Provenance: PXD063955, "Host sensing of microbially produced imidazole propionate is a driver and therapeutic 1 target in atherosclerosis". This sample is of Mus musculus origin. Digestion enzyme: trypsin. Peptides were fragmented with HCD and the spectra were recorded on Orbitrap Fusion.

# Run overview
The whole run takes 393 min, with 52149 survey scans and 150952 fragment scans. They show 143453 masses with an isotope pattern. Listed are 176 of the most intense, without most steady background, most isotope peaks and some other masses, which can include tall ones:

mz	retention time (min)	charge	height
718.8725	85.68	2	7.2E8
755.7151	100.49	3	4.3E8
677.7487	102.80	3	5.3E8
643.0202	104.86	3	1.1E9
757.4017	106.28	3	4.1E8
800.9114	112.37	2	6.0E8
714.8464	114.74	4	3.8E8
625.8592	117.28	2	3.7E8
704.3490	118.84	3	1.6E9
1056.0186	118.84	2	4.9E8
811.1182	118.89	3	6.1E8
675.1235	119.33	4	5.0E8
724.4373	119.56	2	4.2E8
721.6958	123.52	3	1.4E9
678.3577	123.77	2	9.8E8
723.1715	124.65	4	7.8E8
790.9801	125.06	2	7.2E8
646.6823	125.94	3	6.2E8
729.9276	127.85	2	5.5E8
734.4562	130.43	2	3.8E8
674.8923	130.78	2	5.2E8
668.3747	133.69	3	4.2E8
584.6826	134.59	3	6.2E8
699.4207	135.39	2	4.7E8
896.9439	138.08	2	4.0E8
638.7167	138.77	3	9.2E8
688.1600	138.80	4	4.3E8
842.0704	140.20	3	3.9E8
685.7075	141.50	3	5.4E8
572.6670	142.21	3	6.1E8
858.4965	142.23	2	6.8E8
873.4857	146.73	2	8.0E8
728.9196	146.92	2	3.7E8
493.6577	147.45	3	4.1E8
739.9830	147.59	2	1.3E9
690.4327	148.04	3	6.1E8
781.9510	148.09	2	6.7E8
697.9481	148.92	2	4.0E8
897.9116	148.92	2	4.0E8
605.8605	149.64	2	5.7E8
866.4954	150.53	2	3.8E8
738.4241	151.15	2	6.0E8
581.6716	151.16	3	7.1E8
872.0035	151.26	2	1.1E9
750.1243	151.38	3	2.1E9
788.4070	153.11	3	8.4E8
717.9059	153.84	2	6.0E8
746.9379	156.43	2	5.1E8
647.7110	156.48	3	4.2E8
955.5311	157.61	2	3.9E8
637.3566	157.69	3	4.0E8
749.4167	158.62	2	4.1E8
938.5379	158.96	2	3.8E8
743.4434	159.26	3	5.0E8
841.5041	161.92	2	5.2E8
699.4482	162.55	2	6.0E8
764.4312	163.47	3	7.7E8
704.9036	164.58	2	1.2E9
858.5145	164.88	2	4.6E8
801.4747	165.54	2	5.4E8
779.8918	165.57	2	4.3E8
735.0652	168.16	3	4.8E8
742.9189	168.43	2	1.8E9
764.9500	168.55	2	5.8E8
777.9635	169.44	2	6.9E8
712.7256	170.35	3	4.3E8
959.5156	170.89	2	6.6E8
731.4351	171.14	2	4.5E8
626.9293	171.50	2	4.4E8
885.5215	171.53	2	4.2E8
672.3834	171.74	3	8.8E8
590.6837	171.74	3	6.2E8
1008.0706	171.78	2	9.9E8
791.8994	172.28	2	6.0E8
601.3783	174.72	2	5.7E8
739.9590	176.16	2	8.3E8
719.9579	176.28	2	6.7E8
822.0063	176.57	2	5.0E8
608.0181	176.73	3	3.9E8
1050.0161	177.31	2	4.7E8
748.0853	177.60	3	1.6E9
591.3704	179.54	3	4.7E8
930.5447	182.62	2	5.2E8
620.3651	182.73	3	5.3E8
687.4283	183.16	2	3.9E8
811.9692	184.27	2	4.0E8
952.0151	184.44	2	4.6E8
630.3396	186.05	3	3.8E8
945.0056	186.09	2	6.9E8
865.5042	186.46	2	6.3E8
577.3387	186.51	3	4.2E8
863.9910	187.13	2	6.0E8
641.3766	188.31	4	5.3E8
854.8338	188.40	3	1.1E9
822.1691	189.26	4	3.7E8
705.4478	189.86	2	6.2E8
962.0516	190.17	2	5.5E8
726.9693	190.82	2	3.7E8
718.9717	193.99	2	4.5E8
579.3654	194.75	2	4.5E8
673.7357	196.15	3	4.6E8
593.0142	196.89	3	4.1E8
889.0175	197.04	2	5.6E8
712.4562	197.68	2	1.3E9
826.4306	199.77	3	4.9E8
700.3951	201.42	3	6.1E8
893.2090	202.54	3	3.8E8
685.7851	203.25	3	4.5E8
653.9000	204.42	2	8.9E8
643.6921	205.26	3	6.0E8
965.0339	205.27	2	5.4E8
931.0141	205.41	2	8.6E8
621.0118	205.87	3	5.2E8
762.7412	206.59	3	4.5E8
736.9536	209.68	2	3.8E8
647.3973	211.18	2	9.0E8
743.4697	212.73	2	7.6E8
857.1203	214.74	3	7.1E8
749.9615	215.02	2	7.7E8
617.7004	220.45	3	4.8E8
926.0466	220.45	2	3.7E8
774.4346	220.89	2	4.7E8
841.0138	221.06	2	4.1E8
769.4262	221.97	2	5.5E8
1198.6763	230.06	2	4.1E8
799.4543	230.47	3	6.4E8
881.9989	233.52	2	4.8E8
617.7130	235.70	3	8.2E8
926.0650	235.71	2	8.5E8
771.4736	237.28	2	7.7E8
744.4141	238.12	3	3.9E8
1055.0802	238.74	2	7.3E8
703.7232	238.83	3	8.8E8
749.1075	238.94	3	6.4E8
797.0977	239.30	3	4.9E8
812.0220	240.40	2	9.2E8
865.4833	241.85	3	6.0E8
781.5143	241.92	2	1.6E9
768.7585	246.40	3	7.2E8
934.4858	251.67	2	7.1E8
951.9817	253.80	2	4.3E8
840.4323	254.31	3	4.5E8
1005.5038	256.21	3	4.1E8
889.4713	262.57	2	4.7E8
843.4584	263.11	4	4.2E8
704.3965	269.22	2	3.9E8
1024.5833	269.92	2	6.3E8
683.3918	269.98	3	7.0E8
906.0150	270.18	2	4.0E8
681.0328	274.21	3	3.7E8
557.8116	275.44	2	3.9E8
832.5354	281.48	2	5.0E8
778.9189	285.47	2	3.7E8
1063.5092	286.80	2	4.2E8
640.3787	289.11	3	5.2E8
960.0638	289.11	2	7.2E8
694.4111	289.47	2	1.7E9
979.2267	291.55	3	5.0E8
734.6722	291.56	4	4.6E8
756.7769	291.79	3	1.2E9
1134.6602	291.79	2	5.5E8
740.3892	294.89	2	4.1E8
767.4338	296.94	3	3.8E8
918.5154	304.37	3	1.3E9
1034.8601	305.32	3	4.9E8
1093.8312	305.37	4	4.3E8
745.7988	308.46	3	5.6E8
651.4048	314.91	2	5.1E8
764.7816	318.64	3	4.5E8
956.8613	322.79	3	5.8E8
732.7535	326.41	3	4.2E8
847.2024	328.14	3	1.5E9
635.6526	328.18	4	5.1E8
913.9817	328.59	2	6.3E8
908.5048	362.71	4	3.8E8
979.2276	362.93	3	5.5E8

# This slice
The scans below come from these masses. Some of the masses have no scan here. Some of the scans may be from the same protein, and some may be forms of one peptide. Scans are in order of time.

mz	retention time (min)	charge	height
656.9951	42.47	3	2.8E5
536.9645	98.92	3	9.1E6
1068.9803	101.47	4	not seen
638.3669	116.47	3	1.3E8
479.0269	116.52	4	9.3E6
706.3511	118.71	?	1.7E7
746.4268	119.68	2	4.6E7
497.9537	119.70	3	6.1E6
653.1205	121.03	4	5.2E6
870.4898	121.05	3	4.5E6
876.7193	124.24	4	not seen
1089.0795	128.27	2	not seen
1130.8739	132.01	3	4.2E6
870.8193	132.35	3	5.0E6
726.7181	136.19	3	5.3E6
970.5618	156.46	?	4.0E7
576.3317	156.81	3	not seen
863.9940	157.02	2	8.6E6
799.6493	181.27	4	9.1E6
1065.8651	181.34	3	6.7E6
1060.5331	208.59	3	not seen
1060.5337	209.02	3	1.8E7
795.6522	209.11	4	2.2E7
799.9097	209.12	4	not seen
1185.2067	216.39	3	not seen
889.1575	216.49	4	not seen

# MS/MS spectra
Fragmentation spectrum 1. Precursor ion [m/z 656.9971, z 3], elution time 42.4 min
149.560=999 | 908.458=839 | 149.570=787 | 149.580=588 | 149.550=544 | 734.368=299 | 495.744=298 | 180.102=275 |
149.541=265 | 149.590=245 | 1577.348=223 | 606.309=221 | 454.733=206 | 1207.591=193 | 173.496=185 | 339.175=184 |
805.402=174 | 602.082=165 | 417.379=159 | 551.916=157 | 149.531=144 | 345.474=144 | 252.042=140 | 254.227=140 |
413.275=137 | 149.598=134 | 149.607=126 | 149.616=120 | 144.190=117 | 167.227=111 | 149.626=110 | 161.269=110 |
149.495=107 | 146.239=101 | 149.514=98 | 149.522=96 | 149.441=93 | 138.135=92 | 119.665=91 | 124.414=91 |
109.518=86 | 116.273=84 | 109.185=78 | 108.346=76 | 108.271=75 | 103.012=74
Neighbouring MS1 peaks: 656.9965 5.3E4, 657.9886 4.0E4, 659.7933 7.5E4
Peptide: [TMTpro]-DGEAGAQGAPGPAGPAGER
Match confidence: toss-up, 60%
Protein: Collagen alpha-1(I) chain (Col1a1, P11087), if the peptide is right
Matched peaks: 908.458 y10, 454.733 y10^2, 606.309 b3, 734.368 b5, 805.402 b6

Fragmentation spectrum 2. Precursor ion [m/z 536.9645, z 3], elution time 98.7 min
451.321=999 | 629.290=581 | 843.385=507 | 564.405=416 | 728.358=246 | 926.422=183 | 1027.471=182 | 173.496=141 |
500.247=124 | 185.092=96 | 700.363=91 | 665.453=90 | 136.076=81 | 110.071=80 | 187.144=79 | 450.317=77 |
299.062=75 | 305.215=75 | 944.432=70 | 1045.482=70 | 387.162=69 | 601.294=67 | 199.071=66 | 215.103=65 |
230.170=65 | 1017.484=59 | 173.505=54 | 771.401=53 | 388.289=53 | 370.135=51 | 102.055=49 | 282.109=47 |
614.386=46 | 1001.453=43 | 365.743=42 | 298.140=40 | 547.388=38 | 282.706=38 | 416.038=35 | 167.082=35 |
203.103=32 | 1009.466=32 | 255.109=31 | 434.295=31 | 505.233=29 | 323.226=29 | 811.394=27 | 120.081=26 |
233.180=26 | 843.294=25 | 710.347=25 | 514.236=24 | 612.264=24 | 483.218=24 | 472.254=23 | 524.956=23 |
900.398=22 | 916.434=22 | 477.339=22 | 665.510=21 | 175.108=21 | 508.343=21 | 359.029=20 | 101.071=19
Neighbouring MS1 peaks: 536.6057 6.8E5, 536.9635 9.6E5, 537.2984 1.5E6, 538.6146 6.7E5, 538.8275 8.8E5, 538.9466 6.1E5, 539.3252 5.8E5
Peptide: DRDLEVDTTLK[TMTpro]
Match confidence: near certain, 99%
Protein: Collagen alpha-1(I) chain (Col1a1, P11087)
Matched peaks: 451.321 y1, 564.405 y2, 282.706 y2^2, 665.453 y3, 387.162 b3, 500.247 b4, 629.290 b5, 728.358 b6, 843.385 b7, 944.432 b8, 1045.482 b9, 434.295 y1-17, 255.109 b2-17, 370.135 b3-17, 483.218 b4-17, 612.264 b5-17, 710.347 b6-18, 926.422 b8-18, 1027.471 b9-18, 514.236 b9-18^2, 472.254 a4, 601.294 a5, 700.363 a6, 916.434 a8, 1017.484 a9, 175.108 int TT-28, 185.092 int TT-18, 203.103 int TT, 215.103 int VD, 102.055 imm E, 305.215 cleaved tag

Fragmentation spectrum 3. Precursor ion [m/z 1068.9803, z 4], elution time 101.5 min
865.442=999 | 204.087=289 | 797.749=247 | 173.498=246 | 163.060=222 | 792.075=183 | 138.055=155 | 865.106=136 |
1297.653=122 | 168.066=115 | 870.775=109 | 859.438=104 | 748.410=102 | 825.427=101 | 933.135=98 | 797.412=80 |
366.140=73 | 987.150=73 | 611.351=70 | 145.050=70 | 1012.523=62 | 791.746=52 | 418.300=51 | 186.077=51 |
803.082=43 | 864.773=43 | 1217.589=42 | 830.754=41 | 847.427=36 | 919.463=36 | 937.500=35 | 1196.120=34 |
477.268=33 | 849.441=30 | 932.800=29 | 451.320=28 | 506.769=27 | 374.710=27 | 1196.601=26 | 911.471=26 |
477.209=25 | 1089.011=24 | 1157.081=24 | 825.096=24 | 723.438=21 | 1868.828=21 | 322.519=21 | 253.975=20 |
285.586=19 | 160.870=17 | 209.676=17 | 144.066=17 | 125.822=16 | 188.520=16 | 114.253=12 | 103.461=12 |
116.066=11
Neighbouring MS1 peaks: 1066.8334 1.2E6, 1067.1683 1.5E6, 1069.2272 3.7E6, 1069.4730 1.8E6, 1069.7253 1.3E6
Peptide: [TMTpro]-LMSTEASQNITYHC[Carbamidomethyl]K[TMTpro] carrying about 1882 Da of N-glycan of unsettled composition
Match confidence: very likely, 90%
Protein: Collagen alpha-1(I) chain (Col1a1, P11087)
Matched peaks: 451.320 y1, 611.351 y2, 748.410 y3, 374.710 y3^2, 911.471 y4, 1012.523 y5, 506.769 y5^2, 418.300 b1, 937.500 b6, 138.055 HexNAc fragment oxonium, 144.066 HexNAc fragment oxonium, 168.066 HexNAc-2H2O oxonium, 186.077 HexNAc-H2O oxonium, 204.087 HexNAc oxonium, 366.140 HexHexNAc oxonium, 797.749 Y0^3, 865.442 Y1^3, 933.135 Y2^3, 987.150 Y3^3, 1196.120 Y0^2, 1297.653 Y1^2

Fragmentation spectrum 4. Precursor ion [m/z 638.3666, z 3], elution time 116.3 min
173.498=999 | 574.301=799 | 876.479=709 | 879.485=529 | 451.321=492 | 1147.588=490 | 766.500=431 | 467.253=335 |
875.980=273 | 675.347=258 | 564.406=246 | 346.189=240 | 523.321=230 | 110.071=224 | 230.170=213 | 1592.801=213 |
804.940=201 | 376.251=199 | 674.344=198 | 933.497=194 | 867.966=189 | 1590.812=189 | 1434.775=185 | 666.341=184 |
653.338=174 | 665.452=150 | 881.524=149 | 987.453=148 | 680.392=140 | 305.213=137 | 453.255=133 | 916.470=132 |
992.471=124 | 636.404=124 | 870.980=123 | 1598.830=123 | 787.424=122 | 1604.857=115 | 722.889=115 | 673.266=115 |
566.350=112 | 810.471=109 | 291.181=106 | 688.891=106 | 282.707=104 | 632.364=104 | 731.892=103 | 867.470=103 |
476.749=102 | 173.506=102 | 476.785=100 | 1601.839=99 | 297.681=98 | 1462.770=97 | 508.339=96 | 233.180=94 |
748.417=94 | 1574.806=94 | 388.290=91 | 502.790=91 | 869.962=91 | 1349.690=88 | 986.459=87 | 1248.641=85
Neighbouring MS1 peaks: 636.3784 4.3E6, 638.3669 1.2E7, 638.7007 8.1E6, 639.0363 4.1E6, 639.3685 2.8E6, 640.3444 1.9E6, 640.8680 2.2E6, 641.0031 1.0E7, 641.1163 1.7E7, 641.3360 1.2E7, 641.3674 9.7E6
Against scan 2, the neutral mass is about 304.21 Da heavier. Shared peaks include scan 2's y1, y2, y2^2 and y3. Shifted by that mass: scan 2's b5 to 933.497, b7 to 1147.588, b8 to 1248.641, b9 to 1349.690.
Peptide: [TMTpro]-DRDLEVDTTLK[TMTpro]
Match confidence: near certain, 99%
Protein: Collagen alpha-1(I) chain (Col1a1, P11087)
Matched peaks: 451.321 y1, 564.406 y2, 282.707 y2^2, 665.452 y3, 766.500 y4, 881.524 y5, 346.189 b3^2, 933.497 b5, 467.253 b5^2, 1147.588 b7, 574.301 b7^2, 1248.641 b8, 1349.690 b9, 675.347 b9^2, 1462.770 b10, 731.892 b10^2, 674.344 b3-17, 787.424 b4-17, 916.470 b5-17, 666.341 b9-18^2, 722.889 b10-18^2, 1434.775 a10, 632.364 p-18^3, 305.213 cleaved tag

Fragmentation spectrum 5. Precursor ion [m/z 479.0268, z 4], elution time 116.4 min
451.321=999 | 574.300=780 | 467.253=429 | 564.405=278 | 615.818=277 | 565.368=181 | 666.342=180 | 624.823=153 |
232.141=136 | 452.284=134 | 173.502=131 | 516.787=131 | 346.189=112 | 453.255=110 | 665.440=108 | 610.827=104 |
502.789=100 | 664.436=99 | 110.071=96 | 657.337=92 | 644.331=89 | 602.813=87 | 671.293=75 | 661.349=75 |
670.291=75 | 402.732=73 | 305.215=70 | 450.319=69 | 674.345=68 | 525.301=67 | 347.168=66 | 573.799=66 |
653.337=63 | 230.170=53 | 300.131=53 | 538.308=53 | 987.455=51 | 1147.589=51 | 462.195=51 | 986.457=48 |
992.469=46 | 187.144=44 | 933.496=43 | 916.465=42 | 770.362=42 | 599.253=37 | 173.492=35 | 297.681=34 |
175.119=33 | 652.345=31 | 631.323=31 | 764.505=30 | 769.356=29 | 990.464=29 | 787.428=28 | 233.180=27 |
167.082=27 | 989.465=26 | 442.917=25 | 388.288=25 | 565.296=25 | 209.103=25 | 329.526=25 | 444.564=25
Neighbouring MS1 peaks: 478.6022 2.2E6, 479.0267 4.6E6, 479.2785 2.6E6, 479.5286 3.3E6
Same neutral mass as scan 4, in a different charge state and at about the same time. Shared peaks include scan 4's b3^2, b5, b5^2, b7, b7^2, y1 and y2.
Peptide: [TMTpro]-DRDLEVDTTLK[TMTpro]
Match confidence: near certain, 99%
Protein: Collagen alpha-1(I) chain (Col1a1, P11087)
Matched peaks: 451.321 y1, 564.405 y2, 346.189 b3^2, 402.732 b4^2, 933.496 b5, 467.253 b5^2, 516.787 b6^2, 1147.589 b7, 574.300 b7^2, 624.823 b8^2, 674.345 b3-17, 787.428 b4-17, 916.465 b5-17, 565.296 b7-18^2, 615.818 b8-18^2, 666.342 b9-18^2, 305.215 cleaved tag
Further peaks fit a co-eluting peptide: [TMTpro]-FLVVAHDDGR/3 at m/z 478.27, with 175.119 y1, 232.141 y2, 347.168 y3, 462.195 y4, 565.368 b2, 599.253 y5, 664.436 b3, 670.291 y6, 769.356 y7

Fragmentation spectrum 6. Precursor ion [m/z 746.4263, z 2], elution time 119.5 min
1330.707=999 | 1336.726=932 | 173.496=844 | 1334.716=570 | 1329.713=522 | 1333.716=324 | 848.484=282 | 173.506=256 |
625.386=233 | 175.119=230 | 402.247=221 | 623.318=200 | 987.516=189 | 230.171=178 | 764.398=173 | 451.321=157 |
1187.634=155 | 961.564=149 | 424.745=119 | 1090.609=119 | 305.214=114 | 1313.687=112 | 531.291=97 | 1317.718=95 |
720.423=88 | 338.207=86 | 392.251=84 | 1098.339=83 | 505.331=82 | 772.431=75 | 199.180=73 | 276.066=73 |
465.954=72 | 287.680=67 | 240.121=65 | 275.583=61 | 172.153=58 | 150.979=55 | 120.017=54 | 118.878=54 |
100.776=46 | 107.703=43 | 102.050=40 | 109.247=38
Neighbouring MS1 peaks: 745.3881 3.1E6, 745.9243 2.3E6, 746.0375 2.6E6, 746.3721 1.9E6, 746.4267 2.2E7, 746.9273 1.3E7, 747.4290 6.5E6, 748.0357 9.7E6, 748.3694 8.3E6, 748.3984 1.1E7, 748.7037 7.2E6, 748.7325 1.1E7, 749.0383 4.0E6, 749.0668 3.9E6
Peptide: [TMTpro]-SLSQQIENIR
Match confidence: near certain, 99%
Protein: Collagen alpha-1(I) chain (Col1a1, P11087)
Matched peaks: 175.119 y1, 402.247 y3, 531.291 y4, 772.431 y6, 987.516 y8, 392.251 b1, 505.331 b2, 720.423 b4, 848.484 b5, 961.564 b6, 1090.609 b7, 1317.718 b9, 1187.634 b8-17, 305.214 cleaved tag

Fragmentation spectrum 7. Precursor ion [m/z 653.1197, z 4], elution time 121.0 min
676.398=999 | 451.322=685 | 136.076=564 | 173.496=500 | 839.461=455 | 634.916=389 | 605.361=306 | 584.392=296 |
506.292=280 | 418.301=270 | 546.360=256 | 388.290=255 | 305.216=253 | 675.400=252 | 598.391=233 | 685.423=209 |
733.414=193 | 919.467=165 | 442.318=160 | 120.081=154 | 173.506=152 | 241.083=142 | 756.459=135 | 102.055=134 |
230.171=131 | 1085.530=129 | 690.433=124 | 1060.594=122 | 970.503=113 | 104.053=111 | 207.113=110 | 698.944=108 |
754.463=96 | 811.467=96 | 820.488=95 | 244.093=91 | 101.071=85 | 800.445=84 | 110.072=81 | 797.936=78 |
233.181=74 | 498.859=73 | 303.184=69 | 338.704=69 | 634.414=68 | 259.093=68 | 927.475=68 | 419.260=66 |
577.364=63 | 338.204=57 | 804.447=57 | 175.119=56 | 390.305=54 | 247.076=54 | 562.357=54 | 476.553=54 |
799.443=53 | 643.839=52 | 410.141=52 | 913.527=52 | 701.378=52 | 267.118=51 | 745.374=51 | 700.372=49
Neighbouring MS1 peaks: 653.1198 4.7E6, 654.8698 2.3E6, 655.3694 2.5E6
Peptide: [TMTpro]-NSVAYMDQQTGNLK[TMTpro]K[TMTpro]
Match confidence: near certain, 99%
Protein: Collagen alpha-1(I) chain (Col1a1, P11087)
Matched peaks: 451.322 y1, 442.318 y2^2, 498.859 y3^2, 584.392 y5^2, 634.916 y6^2, 698.944 y7^2, 820.488 y9^2, 419.260 b1, 506.292 b2, 605.361 b3, 676.398 b4, 839.461 b5, 970.503 b6, 1085.530 b7, 690.433 y7-17^2, 754.463 y8-17^2, 577.364 a3, 811.467 a5, 244.093 int DQ, 247.076 int MD, 410.141 int YMD, 101.071 imm Q, 104.053 imm M, 136.076 imm Y, 305.216 cleaved tag

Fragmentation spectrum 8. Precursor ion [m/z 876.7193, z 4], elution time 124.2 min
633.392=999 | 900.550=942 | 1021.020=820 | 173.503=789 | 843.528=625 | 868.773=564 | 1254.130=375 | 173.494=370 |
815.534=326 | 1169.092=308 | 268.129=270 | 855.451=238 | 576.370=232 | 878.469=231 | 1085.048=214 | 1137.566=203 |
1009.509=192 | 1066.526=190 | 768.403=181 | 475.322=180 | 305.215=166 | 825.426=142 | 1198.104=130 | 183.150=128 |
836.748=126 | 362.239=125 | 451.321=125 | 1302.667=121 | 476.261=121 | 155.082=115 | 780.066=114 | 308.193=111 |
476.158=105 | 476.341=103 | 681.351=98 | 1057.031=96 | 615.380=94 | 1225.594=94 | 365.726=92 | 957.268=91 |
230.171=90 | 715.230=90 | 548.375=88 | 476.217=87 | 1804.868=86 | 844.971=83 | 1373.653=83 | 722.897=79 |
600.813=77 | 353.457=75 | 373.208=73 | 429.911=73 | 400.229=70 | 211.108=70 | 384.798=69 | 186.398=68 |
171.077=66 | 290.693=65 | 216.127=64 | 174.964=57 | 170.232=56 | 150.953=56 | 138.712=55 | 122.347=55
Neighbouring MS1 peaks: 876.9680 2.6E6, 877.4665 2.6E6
Peptide: [TMTpro]-GLTGPIGPP[Oxidation]GPAGAP[Oxidation]GDK[TMTpro]GEAGPSGPP[Oxidation]GPTGAR
Match confidence: likely, 65%
Protein: Collagen alpha-1(I) chain (Col1a1, P11087), if the peptide is right
Matched peaks: 768.403 y8, 825.426 y9, 1009.509 y11, 1066.526 y12, 1137.566 y13, 878.469 y16^2, 1021.020 y19^2, 1085.048 y21^2, 1169.092 y23^2, 1254.130 y25^2, 1302.667 y26^2, 868.773 y26^3, 362.239 b1, 475.322 b2, 576.370 b3, 633.392 b4, 843.528 b6, 900.550 b7, 615.380 b4-18, 548.375 a3, 815.534 a6, 155.082 int GP, 171.077 int P[Oxidation]G, 211.108 int PP[Oxidation], 268.129 int GPP[Oxidation], 305.215 cleaved tag

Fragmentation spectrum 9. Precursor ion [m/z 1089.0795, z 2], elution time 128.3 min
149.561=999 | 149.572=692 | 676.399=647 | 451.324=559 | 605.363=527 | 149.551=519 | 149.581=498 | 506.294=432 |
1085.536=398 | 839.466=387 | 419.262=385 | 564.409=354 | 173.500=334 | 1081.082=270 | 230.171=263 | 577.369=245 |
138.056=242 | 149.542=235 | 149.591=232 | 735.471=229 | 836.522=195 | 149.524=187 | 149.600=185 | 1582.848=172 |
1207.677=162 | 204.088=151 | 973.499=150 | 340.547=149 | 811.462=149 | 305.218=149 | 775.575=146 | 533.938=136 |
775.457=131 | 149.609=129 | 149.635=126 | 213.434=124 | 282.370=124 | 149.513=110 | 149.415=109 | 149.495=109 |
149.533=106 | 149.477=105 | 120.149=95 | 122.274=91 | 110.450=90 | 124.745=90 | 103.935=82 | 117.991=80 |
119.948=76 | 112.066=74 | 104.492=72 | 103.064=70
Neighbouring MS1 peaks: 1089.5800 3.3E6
Relative to scan 7, the neutral mass is about 432.31 Da lighter. The peaks in common include scan 7's b1, b2, b3, b4, b5, b7 and y1.
Peptide: [TMTpro]-NSVAYMDQQTGNLK[TMTpro]
Match confidence: near certain, 99%
Protein: Collagen alpha-1(I) chain (Col1a1, P11087)
Matched peaks: 451.324 y1, 564.409 y2, 735.471 y4, 836.522 y5, 1207.677 y8, 419.262 b1, 506.294 b2, 605.363 b3, 676.399 b4, 839.466 b5, 1085.536 b7, 577.369 a3, 305.218 cleaved tag

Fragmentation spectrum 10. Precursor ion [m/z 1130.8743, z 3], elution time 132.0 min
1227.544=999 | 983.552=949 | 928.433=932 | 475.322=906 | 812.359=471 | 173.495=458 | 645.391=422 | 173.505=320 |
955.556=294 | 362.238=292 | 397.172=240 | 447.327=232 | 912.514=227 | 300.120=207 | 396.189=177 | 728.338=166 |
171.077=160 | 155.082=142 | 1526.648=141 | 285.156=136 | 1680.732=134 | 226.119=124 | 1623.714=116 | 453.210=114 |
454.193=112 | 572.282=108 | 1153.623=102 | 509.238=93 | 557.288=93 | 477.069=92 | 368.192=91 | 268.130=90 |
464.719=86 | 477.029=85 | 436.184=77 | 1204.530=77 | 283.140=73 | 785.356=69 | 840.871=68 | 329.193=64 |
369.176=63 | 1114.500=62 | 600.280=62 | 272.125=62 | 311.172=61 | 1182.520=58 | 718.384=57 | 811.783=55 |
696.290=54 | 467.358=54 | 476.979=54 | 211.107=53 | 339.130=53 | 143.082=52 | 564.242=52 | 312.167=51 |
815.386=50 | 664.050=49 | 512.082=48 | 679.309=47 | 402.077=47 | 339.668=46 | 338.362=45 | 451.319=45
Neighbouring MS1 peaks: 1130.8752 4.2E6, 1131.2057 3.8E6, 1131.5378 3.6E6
Peptide: [TMTpro]-GLP[Oxidation]GPP[Oxidation]GAP[Oxidation]GPQGFQGPP[Oxidation]GEP[Oxidation]GEP[Oxidation]GGSGPMGPR
Match confidence: long shot, 35%
Protein: Collagen alpha-1(I) chain (Col1a1, P11087), if the peptide is right
Matched peaks: 329.193 y3, 557.288 y5, 815.386 y9, 928.433 y10, 464.719 y10^2, 1114.500 y12, 1227.544 y13, 1526.648 y16, 1623.714 y17, 812.359 y17^2, 1680.732 y18, 840.871 y18^2, 1204.530 y25^2, 362.238 b1, 475.322 b2, 645.391 b4, 912.514 b7, 983.552 b8, 1153.623 b10, 312.167 y3-17, 447.327 a2, 955.556 a8, 143.082 int P[Oxidation]G-28, 155.082 int GP, 171.077 int P[Oxidation]G, 211.107 int PP[Oxidation], 226.119 int PQ, 268.130 int P[Oxidation]GP, 283.140 int GPQ, 300.120 int P[Oxidation]GE, 396.189 int P[Oxidation]GPQ, 397.172 int PP[Oxidation]GE, 453.210 int P[Oxidation]GPQG, 509.238 int P[Oxidation]GPP[Oxidation]GA, 600.280 int P[Oxidation]GPQGF

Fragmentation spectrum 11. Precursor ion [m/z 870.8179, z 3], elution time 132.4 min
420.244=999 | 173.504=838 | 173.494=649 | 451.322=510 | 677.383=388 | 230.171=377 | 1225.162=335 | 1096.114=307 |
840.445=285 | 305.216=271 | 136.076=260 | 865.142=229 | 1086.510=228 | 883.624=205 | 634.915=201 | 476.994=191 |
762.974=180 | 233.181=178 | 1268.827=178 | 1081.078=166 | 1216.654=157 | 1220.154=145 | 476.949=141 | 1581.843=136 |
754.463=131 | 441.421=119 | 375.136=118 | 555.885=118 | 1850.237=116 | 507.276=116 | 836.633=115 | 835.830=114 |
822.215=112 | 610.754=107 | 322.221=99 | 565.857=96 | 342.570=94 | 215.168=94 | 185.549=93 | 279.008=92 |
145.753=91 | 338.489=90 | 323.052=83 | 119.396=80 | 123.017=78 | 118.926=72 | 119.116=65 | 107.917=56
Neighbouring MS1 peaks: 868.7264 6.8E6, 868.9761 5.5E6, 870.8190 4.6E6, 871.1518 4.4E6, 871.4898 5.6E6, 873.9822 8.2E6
Compared with scan 7, this peptide measures about 0.98 Da heavier. Shared peaks include scan 7's y1 and y6^2. Shifted by that mass: that scan's b1 to 420.244, b2 to 507.276, b4 to 677.383, b5 to 840.445, b7 to 1086.510.
Peptide: [TMTpro]-N[Deamidated]SVAYMDQQTGNLK[TMTpro]K[TMTpro]
Match confidence: near certain, 99%
Protein: Collagen alpha-1(I) chain (Col1a1, P11087)
Matched peaks: 451.322 y1, 883.624 y2, 555.885 y4^2, 1268.827 y6, 634.915 y6^2, 762.974 y8^2, 1096.114 y14^2, 420.244 b1, 507.276 b2, 677.383 b4, 840.445 b5, 1086.510 b7, 754.463 y8-17^2, 865.142 p-17^3, 375.136 int MDQ, 136.076 imm Y, 305.216 cleaved tag

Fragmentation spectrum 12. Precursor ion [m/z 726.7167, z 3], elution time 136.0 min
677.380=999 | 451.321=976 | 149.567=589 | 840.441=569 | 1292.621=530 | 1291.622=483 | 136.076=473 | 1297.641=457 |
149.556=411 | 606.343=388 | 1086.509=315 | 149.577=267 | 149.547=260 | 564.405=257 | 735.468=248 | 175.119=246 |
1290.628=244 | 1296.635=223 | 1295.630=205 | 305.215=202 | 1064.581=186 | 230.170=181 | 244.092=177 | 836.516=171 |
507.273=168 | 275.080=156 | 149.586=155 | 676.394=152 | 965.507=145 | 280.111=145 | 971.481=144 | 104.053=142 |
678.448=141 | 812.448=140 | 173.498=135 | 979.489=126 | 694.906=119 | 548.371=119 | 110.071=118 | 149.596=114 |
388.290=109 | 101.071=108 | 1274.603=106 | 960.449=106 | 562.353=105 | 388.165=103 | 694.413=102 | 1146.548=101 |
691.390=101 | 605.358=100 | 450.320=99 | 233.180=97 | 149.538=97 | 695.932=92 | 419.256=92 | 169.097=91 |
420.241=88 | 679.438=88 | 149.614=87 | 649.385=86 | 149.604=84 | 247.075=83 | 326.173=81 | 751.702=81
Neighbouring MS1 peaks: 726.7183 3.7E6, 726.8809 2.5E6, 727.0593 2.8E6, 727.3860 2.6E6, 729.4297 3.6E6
Compared with scan 9, this peptide measures about 0.98 Da heavier. Recurring here: that scan's y1, y2, y4 and y5. Moved by the same mass: that scan's b1 to 420.241, b2 to 507.273, b3 to 606.343, b4 to 677.380, b5 to 840.441.
Peptide: [TMTpro]-N[Deamidated]SVAYMDQQTGNLK[TMTpro]
Match confidence: near certain, 98%
Protein: Collagen alpha-1(I) chain (Col1a1, P11087)
Matched peaks: 451.321 y1, 564.405 y2, 678.448 y3, 735.468 y4, 836.516 y5, 420.241 b1, 507.273 b2, 606.343 b3, 677.380 b4, 840.441 b5, 971.481 b6, 1086.509 b7, 649.385 a4, 812.448 a5, 101.071 imm Q, 104.053 imm M, 136.076 imm Y, 305.215 cleaved tag

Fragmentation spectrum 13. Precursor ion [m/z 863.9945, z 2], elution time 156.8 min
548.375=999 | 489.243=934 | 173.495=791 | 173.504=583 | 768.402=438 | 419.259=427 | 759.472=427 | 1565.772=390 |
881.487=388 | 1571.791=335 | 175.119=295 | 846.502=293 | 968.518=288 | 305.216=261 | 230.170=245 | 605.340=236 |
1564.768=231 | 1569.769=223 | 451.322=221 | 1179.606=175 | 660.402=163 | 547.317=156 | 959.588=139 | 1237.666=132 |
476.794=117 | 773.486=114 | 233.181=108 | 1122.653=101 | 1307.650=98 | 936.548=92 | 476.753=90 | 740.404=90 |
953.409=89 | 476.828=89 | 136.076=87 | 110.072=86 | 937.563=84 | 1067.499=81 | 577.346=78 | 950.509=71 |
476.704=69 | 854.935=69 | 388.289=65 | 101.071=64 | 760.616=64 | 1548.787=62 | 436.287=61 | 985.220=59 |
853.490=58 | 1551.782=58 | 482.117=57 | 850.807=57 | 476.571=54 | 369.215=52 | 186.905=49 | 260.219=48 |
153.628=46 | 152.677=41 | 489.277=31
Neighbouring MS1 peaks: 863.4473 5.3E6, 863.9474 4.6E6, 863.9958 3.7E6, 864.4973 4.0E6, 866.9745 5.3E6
Peptide: [TMTpro]-NWYISPNPK[TMTpro]
Match confidence: near certain, 99%
Protein: Collagen alpha-1(I) chain (Col1a1, P11087)
Matched peaks: 451.322 y1, 548.375 y2, 759.472 y4, 846.502 y5, 959.588 y6, 1122.653 y7, 419.259 b1, 605.340 b2, 768.402 b3, 881.487 b4, 968.518 b5, 1179.606 b7, 950.509 b5-18, 577.346 a2, 740.404 a3, 853.490 a4, 136.076 imm Y, 305.216 cleaved tag

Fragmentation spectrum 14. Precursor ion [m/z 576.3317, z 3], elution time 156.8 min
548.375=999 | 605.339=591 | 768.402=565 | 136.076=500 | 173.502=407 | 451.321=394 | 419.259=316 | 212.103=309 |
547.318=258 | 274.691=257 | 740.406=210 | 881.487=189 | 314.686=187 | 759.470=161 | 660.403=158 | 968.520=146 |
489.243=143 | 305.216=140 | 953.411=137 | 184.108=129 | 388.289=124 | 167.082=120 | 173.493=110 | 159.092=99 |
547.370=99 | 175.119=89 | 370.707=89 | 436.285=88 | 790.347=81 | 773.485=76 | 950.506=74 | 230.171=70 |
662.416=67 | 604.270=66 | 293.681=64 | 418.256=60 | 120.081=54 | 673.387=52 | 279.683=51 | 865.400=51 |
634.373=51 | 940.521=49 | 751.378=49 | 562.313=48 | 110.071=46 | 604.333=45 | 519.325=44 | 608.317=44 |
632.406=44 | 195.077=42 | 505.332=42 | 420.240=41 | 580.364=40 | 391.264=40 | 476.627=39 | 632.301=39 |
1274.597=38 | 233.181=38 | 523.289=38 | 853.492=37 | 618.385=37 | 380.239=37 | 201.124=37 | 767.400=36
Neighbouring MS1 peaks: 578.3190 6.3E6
The same neutral mass as scan 13, at another charge and at about the same time. Recurring here: that scan's b1, b2, b3, b4, b5, y1, y2 and y4.
Peptide: [TMTpro]-NWYISPNPK[TMTpro]
Match confidence: near certain, 99%
Protein: Collagen alpha-1(I) chain (Col1a1, P11087)
Matched peaks: 451.321 y1, 548.375 y2, 274.691 y2^2, 662.416 y3, 759.470 y4, 380.239 y4^2, 419.259 b1, 605.339 b2, 768.402 b3, 881.487 b4, 968.520 b5, 751.378 b3-17, 950.506 b5-18, 391.264 a1, 740.406 a3, 853.492 a4, 940.521 a5, 184.108 int PN-28, 201.124 int IS, 212.103 int PN, 136.076 imm Y, 159.092 imm W, 305.216 cleaved tag

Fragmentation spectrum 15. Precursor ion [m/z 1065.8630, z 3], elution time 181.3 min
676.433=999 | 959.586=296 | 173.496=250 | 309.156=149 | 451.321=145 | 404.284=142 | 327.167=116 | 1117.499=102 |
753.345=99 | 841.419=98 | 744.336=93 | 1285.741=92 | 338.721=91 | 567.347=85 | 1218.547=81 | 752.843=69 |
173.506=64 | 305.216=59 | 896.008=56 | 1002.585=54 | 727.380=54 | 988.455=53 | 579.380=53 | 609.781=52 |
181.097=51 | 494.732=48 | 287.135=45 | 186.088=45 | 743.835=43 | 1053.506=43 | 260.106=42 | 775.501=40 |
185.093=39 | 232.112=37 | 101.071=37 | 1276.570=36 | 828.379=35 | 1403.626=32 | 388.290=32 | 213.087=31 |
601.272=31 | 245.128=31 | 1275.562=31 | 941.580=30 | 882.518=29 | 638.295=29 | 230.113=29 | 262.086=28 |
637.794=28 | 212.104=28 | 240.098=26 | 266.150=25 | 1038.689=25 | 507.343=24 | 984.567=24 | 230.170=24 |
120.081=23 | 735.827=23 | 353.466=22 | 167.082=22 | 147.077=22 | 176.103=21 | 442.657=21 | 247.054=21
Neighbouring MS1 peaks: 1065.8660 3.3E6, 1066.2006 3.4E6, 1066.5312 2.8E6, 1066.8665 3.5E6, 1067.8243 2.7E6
Peptide: [TMTpro]-VYC[Carbamidomethyl]NM[Oxidation]ETGQTC[Carbamidomethyl]VFPTQPSVPQK[TMTpro]
Match confidence: near certain, 99%
Protein: Collagen alpha-1(I) chain (Col1a1, P11087)
Matched peaks: 451.321 y1, 579.380 y2, 676.433 y3, 338.721 y3^2, 775.501 y4, 959.586 y6, 1285.741 y9, 404.284 b1, 567.347 b2, 727.380 b3, 841.419 b4, 988.455 b5, 1117.499 b6, 1218.547 b7, 1275.562 b8, 1403.626 b9, 941.580 y6-18, 1053.506 b6-64, 167.082 int PS-18, 185.093 int PS, 186.088 int GQ, 212.104 int QT-18, 230.113 int QT, 232.112 int C[Carbamidomethyl]V-28, 245.128 int FP, 260.106 int C[Carbamidomethyl]V, 262.086 int NM[Oxidation], 287.135 int TGQ, 309.156 int PTQ-18, 327.167 int PTQ, 101.071 imm Q, 120.081 imm F, 305.216 cleaved tag, 1276.570 b8 M+1

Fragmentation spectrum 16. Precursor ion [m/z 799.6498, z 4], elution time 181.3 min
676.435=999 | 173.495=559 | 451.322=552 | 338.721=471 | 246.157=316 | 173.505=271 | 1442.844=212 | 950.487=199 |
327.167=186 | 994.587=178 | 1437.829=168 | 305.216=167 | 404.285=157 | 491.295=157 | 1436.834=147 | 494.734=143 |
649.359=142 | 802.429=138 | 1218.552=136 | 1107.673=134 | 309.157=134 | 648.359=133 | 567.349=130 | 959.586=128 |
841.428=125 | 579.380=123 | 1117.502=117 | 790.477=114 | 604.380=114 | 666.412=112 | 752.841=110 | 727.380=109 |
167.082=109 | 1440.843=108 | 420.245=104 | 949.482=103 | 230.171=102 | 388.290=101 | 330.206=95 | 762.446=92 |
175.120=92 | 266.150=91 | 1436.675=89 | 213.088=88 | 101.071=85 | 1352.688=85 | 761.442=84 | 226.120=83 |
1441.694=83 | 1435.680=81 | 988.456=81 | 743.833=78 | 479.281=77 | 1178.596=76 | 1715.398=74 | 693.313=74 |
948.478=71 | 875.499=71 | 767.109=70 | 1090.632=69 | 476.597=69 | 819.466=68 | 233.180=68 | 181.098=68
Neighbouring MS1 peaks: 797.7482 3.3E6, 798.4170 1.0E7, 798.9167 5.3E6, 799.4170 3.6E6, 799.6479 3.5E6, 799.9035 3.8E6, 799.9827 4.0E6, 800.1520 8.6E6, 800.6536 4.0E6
The same neutral mass as scan 15, in a different charge state and at about the same time. The peaks in common include that scan's b5, b6, b7, y1, y2, y3, y3^2 and y6.
Peptide: [TMTpro]-VYC[Carbamidomethyl]NM[Oxidation]ETGQTC[Carbamidomethyl]VFPTQPSVPQK[TMTpro]
Match confidence: near certain, 99%
Protein: Collagen alpha-1(I) chain (Col1a1, P11087)
Matched peaks: 451.322 y1, 579.380 y2, 676.435 y3, 338.721 y3^2, 959.586 y6, 404.285 b1, 567.349 b2, 727.380 b3, 841.428 b4, 988.456 b5, 1117.502 b6, 1218.552 b7, 330.206 y3-17^2, 309.157 int PTQ-18, 327.167 int PTQ, 101.071 imm Q, 305.216 cleaved tag

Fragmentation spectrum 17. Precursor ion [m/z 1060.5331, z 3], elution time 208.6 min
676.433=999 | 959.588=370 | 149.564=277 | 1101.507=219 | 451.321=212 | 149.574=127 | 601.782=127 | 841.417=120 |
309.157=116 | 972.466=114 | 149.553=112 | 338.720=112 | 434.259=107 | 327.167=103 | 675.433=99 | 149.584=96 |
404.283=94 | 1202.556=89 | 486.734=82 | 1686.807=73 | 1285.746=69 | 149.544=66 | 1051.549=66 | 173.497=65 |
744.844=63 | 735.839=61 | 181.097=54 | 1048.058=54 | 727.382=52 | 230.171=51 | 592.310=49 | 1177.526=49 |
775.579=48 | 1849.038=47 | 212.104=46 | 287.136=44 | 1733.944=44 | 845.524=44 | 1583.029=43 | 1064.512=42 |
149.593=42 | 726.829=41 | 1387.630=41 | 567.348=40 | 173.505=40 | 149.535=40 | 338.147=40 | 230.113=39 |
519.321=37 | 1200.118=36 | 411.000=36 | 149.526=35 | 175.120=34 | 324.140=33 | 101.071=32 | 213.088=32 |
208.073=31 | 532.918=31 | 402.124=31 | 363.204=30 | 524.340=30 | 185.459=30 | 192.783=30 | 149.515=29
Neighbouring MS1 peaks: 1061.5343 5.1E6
Compared with scan 15, the neutral mass is about 15.99 Da lighter. Recurring here: scan 15's b2, b3, b4, y1, y3, y3^2, y6 and y9. Moved by the same mass: scan 15's b5 to 972.466, b6 to 1101.507, b7 to 1202.556, b9 to 1387.630.
Peptide: [TMTpro]-VYC[Carbamidomethyl]NMETGQTC[Carbamidomethyl]VFPTQPSVPQK[TMTpro]
Match confidence: near certain, 99%
Protein: Collagen alpha-1(I) chain (Col1a1, P11087)
Matched peaks: 451.321 y1, 676.433 y3, 338.720 y3^2, 959.588 y6, 1285.746 y9, 404.283 b1, 567.348 b2, 727.382 b3, 841.417 b4, 972.466 b5, 1101.507 b6, 1202.556 b7, 1387.630 b9, 212.104 int QT-18, 230.113 int QT, 287.136 int TGQ, 309.157 int PTQ-18, 327.167 int PTQ, 101.071 imm Q

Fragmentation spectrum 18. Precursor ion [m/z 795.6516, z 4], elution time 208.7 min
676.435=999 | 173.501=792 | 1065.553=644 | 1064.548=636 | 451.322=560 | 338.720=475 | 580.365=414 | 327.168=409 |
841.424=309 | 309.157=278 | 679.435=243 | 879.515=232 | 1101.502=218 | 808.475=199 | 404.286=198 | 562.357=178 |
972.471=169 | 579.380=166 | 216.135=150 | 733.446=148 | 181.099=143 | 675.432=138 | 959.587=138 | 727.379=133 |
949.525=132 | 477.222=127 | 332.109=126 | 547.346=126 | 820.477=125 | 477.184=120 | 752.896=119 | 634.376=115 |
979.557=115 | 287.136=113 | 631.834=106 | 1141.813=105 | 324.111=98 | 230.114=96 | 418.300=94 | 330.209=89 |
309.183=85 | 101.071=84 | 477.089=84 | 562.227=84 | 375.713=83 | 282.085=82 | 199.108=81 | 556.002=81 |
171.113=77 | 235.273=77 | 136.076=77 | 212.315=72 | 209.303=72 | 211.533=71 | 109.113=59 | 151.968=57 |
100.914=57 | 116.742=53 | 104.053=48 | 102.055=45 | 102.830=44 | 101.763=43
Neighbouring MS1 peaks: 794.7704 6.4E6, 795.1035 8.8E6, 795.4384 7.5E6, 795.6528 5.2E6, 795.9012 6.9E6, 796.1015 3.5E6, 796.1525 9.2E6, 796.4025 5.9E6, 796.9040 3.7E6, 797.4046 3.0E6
The same neutral mass as scan 17, in a different charge state and at about the same time. Shared peaks include that scan's b3, b4, b5, b6, y1, y3, y3^2 and y6.
Peptide: [TMTpro]-VYC[Carbamidomethyl]NMETGQTC[Carbamidomethyl]VFPTQPSVPQK[TMTpro]
Match confidence: very likely, 90%
Protein: Collagen alpha-1(I) chain (Col1a1, P11087)
Matched peaks: 451.322 y1, 579.380 y2, 676.435 y3, 338.720 y3^2, 959.587 y6, 404.286 b1, 727.379 b3, 841.424 b4, 972.471 b5, 1101.502 b6, 562.357 y2-17, 330.209 y3-17^2, 634.376 y9-18^2, 287.136 int TGQ, 309.157 int PTQ-18, 327.168 int PTQ, 101.071 imm Q, 102.055 imm E, 104.053 imm M, 136.076 imm Y

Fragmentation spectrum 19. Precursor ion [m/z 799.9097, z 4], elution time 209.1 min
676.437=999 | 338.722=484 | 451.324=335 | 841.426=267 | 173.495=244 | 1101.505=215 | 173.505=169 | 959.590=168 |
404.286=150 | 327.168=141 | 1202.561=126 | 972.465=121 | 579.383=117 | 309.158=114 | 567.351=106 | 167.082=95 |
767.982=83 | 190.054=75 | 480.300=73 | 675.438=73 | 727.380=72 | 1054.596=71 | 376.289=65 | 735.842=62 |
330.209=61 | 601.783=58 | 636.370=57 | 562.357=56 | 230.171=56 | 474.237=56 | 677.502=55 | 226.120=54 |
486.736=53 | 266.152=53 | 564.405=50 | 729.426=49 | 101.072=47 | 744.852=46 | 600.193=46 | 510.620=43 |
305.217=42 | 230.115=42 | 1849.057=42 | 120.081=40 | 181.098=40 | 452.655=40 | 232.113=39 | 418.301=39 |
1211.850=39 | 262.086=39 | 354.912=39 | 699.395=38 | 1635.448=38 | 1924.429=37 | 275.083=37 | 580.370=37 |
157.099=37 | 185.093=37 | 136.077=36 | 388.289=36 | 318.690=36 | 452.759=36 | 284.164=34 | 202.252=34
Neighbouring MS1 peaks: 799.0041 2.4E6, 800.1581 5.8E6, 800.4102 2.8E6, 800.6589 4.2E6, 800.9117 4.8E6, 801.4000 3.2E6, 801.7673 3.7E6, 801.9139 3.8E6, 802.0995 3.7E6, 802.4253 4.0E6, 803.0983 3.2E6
Peptide: [TMTpro]-VYC[Carbamidomethyl]NMETGQTC[Carbamidomethyl]VFP[Oxidation]TQPSVPQK[TMTpro] via the M+1 peak
Match confidence: very likely, 90%
Protein: Collagen alpha-1(I) chain (Col1a1, P11087)
Matched peaks: 451.324 y1, 579.383 y2, 676.437 y3, 338.722 y3^2, 959.590 y6, 480.300 y6^2, 404.286 b1, 567.351 b2, 727.380 b3, 841.426 b4, 972.465 b5, 1101.505 b6, 1202.561 b7, 562.357 y2-17, 330.209 y3-17^2, 376.289 a1, 157.099 int PS-28, 167.082 int PS-18, 185.093 int PS, 226.120 int QP, 230.115 int QT, 262.086 int TC[Carbamidomethyl], 266.152 int PSV-18, 275.083 int C[Carbamidomethyl]N, 284.164 int PSV, 309.158 int TQP-18, 327.168 int TQP, 101.072 imm Q, 120.081 imm F, 136.077 imm Y, 305.217 cleaved tag

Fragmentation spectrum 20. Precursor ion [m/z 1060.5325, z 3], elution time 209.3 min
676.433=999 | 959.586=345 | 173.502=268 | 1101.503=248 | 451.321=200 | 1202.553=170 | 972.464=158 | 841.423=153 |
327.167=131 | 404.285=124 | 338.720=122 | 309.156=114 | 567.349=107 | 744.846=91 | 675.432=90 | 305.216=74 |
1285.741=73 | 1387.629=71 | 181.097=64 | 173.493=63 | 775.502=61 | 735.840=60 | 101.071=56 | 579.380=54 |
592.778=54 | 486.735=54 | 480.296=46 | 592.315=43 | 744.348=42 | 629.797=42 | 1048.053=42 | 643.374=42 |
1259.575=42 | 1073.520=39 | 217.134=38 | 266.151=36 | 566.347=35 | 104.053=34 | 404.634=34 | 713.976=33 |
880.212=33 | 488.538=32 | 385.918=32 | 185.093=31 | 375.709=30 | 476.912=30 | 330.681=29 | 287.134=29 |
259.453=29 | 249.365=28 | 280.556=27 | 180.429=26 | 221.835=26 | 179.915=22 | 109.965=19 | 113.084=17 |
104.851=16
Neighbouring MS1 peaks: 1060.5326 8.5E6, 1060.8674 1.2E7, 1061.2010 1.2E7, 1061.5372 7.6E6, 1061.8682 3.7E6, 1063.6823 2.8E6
Same neutral mass as scan 18, in a different charge state. Shared peaks include scan 18's b4, b5, b6, y1, y2, y3, y3^2 and y6.
Peptide: [TMTpro]-VYC[Carbamidomethyl]NMETGQTC[Carbamidomethyl]VFPTQPSVPQK[TMTpro]
Match confidence: near certain, 99%
Protein: Collagen alpha-1(I) chain (Col1a1, P11087)
Matched peaks: 451.321 y1, 579.380 y2, 676.433 y3, 338.720 y3^2, 775.502 y4, 959.586 y6, 480.296 y6^2, 1285.741 y9, 643.374 y9^2, 404.285 b1, 567.349 b2, 841.423 b4, 972.464 b5, 1101.503 b6, 1202.553 b7, 1259.575 b8, 1387.629 b9, 185.093 int PS, 287.134 int TGQ, 309.156 int PTQ-18, 327.167 int PTQ, 101.071 imm Q, 104.053 imm M, 305.216 cleaved tag

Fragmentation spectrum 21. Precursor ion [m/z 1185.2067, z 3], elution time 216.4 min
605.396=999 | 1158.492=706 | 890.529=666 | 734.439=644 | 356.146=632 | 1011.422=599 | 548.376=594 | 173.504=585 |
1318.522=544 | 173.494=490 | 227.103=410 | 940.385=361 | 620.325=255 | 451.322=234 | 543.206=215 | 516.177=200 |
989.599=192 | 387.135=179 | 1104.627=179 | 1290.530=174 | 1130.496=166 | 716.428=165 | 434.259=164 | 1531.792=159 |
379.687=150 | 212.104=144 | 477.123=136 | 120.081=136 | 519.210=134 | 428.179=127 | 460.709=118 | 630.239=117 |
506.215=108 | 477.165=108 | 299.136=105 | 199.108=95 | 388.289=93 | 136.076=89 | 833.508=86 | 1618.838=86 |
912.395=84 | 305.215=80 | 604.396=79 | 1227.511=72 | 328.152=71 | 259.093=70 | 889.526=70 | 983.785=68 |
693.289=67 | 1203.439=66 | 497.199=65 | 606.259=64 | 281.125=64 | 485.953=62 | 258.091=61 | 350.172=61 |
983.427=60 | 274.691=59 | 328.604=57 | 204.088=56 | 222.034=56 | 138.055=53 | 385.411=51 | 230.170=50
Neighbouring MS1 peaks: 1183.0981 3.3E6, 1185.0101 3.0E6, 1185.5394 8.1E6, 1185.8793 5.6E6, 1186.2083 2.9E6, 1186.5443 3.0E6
Peptide: [TMTpro]-EGEC[Carbamidomethyl]C[Carbamidomethyl]AFC[Carbamidomethyl]PEEYVSPNSEDVGVEGPK[TMTpro]
Match confidence: near certain, 99%
Protein: Collagen alpha-1(I) chain (Col1a1, P11087)
Matched peaks: 451.322 y1, 548.376 y2, 274.691 y2^2, 605.396 y3, 734.439 y4, 833.508 y5, 890.529 y6, 989.599 y7, 1104.627 y8, 1531.792 y12, 1618.838 y13, 434.259 b1, 620.325 b3, 940.385 b5, 1011.422 b6, 1158.492 b7, 1318.522 b8, 716.428 y4-18, 912.395 a5, 983.427 a6, 1130.496 a7, 1290.530 a8, 199.108 int PE-28, 212.104 int PN, 227.103 int PE, 258.091 int C[Carbamidomethyl]P, 259.093 int EE, 281.125 int SPN-18, 299.136 int SPN, 350.172 int YVS, 356.146 int PEE, 387.135 int C[Carbamidomethyl]PE, 428.179 int PNSE, 516.177 int C[Carbamidomethyl]PEE, 519.210 int PEEY, 543.206 int PNSED, 120.081 imm F, 136.076 imm Y, 305.215 cleaved tag

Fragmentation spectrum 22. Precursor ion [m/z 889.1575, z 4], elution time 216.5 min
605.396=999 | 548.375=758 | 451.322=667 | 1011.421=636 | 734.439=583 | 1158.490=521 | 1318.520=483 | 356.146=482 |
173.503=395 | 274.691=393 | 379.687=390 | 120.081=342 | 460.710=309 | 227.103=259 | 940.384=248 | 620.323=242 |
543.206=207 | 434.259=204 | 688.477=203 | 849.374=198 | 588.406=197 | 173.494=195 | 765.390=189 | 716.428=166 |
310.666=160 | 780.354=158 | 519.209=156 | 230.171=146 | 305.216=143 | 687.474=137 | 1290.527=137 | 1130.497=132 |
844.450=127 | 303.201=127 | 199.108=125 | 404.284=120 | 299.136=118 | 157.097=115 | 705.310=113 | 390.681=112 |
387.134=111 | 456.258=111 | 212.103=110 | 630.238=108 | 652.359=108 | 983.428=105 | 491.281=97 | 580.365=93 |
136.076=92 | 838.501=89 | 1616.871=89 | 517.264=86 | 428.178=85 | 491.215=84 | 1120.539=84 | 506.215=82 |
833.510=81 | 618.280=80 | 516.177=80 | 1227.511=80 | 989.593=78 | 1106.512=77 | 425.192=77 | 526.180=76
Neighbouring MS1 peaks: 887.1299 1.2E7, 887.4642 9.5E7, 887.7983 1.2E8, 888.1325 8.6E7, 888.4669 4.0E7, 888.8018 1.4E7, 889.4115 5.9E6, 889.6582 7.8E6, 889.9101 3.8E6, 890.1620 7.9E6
The same neutral mass as scan 21, at another charge and at about the same time. The peaks in common include scan 21's b8, y1, y2, y2^2, y3, y4, y5 and y7.
Peptide: [TMTpro]-EGEC[Carbamidomethyl]C[Carbamidomethyl]AFC[Carbamidomethyl]PEEYVSPNSEDVGVEGPK[TMTpro]
Match confidence: near certain, 99%
Protein: Collagen alpha-1(I) chain (Col1a1, P11087)
Matched peaks: 451.322 y1, 548.375 y2, 274.691 y2^2, 605.396 y3, 303.201 y3^2, 734.439 y4, 833.510 y5, 989.593 y7, 434.259 b1, 491.281 b2, 620.323 b3, 780.354 b4, 940.384 b5, 1011.421 b6, 1158.490 b7, 1318.520 b8, 716.428 y4-18, 983.428 a6, 1130.497 a7, 1290.527 a8, 157.097 int VG, 199.108 int PE-28, 212.103 int PN, 227.103 int PE, 299.136 int SPN, 356.146 int PEE, 387.134 int C[Carbamidomethyl]PE, 428.178 int PNSE, 516.177 int C[Carbamidomethyl]PEE, 519.209 int PEEY, 543.206 int PNSED, 618.280 int PEEYV, 705.310 int PEEYVS, 120.081 imm F, 136.076 imm Y, 305.216 cleaved tag

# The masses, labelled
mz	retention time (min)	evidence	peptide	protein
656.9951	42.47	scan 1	[TMTpro]-DGEAGAQGAPGPAGPAGER (uncertain)	Col1a1, if the peptide is right
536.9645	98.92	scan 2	DRDLEVDTTLK[TMTpro]	Col1a1
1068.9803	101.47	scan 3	[TMTpro]-LMSTEASQNITYHC[Carbamidomethyl]K[TMTpro] with an N-glycan of about 1882 Da, composition not settled	Col1a1
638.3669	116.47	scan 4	[TMTpro]-DRDLEVDTTLK[TMTpro]	Col1a1
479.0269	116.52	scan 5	[TMTpro]-DRDLEVDTTLK[TMTpro]	Col1a1
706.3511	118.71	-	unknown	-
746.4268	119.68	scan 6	[TMTpro]-SLSQQIENIR	Col1a1
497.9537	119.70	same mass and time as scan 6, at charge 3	[TMTpro]-SLSQQIENIR	Col1a1
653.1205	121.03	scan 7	[TMTpro]-NSVAYMDQQTGNLK[TMTpro]K[TMTpro]	Col1a1
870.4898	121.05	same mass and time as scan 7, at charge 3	[TMTpro]-NSVAYMDQQTGNLK[TMTpro]K[TMTpro]	Col1a1
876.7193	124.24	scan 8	[TMTpro]-GLTGPIGPP[Oxidation]GPAGAP[Oxidation]GDK[TMTpro]GEAGPSGPP[Oxidation]GPTGAR (uncertain)	Col1a1, if the peptide is right
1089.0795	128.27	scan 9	[TMTpro]-NSVAYMDQQTGNLK[TMTpro]	Col1a1
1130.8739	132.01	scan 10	[TMTpro]-GLP[Oxidation]GPP[Oxidation]GAP[Oxidation]GPQGFQGPP[Oxidation]GEP[Oxidation]GEP[Oxidation]GGSGPMGPR (only a guess)	Col1a1, if the peptide is right
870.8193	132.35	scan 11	[TMTpro]-N[Deamidated]SVAYMDQQTGNLK[TMTpro]K[TMTpro]	Col1a1
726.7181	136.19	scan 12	[TMTpro]-N[Deamidated]SVAYMDQQTGNLK[TMTpro]	Col1a1
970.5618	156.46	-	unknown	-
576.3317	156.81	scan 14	[TMTpro]-NWYISPNPK[TMTpro]	Col1a1
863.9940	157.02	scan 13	[TMTpro]-NWYISPNPK[TMTpro]	Col1a1
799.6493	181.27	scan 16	[TMTpro]-VYC[Carbamidomethyl]NM[Oxidation]ETGQTC[Carbamidomethyl]VFPTQPSVPQK[TMTpro]	Col1a1
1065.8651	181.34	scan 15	[TMTpro]-VYC[Carbamidomethyl]NM[Oxidation]ETGQTC[Carbamidomethyl]VFPTQPSVPQK[TMTpro]	Col1a1
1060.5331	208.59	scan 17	[TMTpro]-VYC[Carbamidomethyl]NMETGQTC[Carbamidomethyl]VFPTQPSVPQK[TMTpro]	Col1a1
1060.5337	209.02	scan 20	[TMTpro]-VYC[Carbamidomethyl]NMETGQTC[Carbamidomethyl]VFPTQPSVPQK[TMTpro]	Col1a1
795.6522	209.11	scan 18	[TMTpro]-VYC[Carbamidomethyl]NMETGQTC[Carbamidomethyl]VFPTQPSVPQK[TMTpro]	Col1a1
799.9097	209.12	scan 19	[TMTpro]-VYC[Carbamidomethyl]NMETGQTC[Carbamidomethyl]VFP[Oxidation]TQPSVPQK[TMTpro] via the M+1 peak	Col1a1
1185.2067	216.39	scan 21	[TMTpro]-EGEC[Carbamidomethyl]C[Carbamidomethyl]AFC[Carbamidomethyl]PEEYVSPNSEDVGVEGPK[TMTpro]	Col1a1
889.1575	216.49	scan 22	[TMTpro]-EGEC[Carbamidomethyl]C[Carbamidomethyl]AFC[Carbamidomethyl]PEEYVSPNSEDVGVEGPK[TMTpro]	Col1a1

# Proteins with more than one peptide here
- Scans 2, 3, 4, 5, 6, 7, 9, 11, 12, 13, 14, 15, 16, 17, 18, 19, 20, 21 and 22: 8 peptides of Collagen alpha-1(I) chain (Col1a1, P11087). These scans cover residues 79-104, 1215-1235, 1278-1308 and 1346-1375 of its 1453 residues. Scans 1, 8 and 10 may belong here too.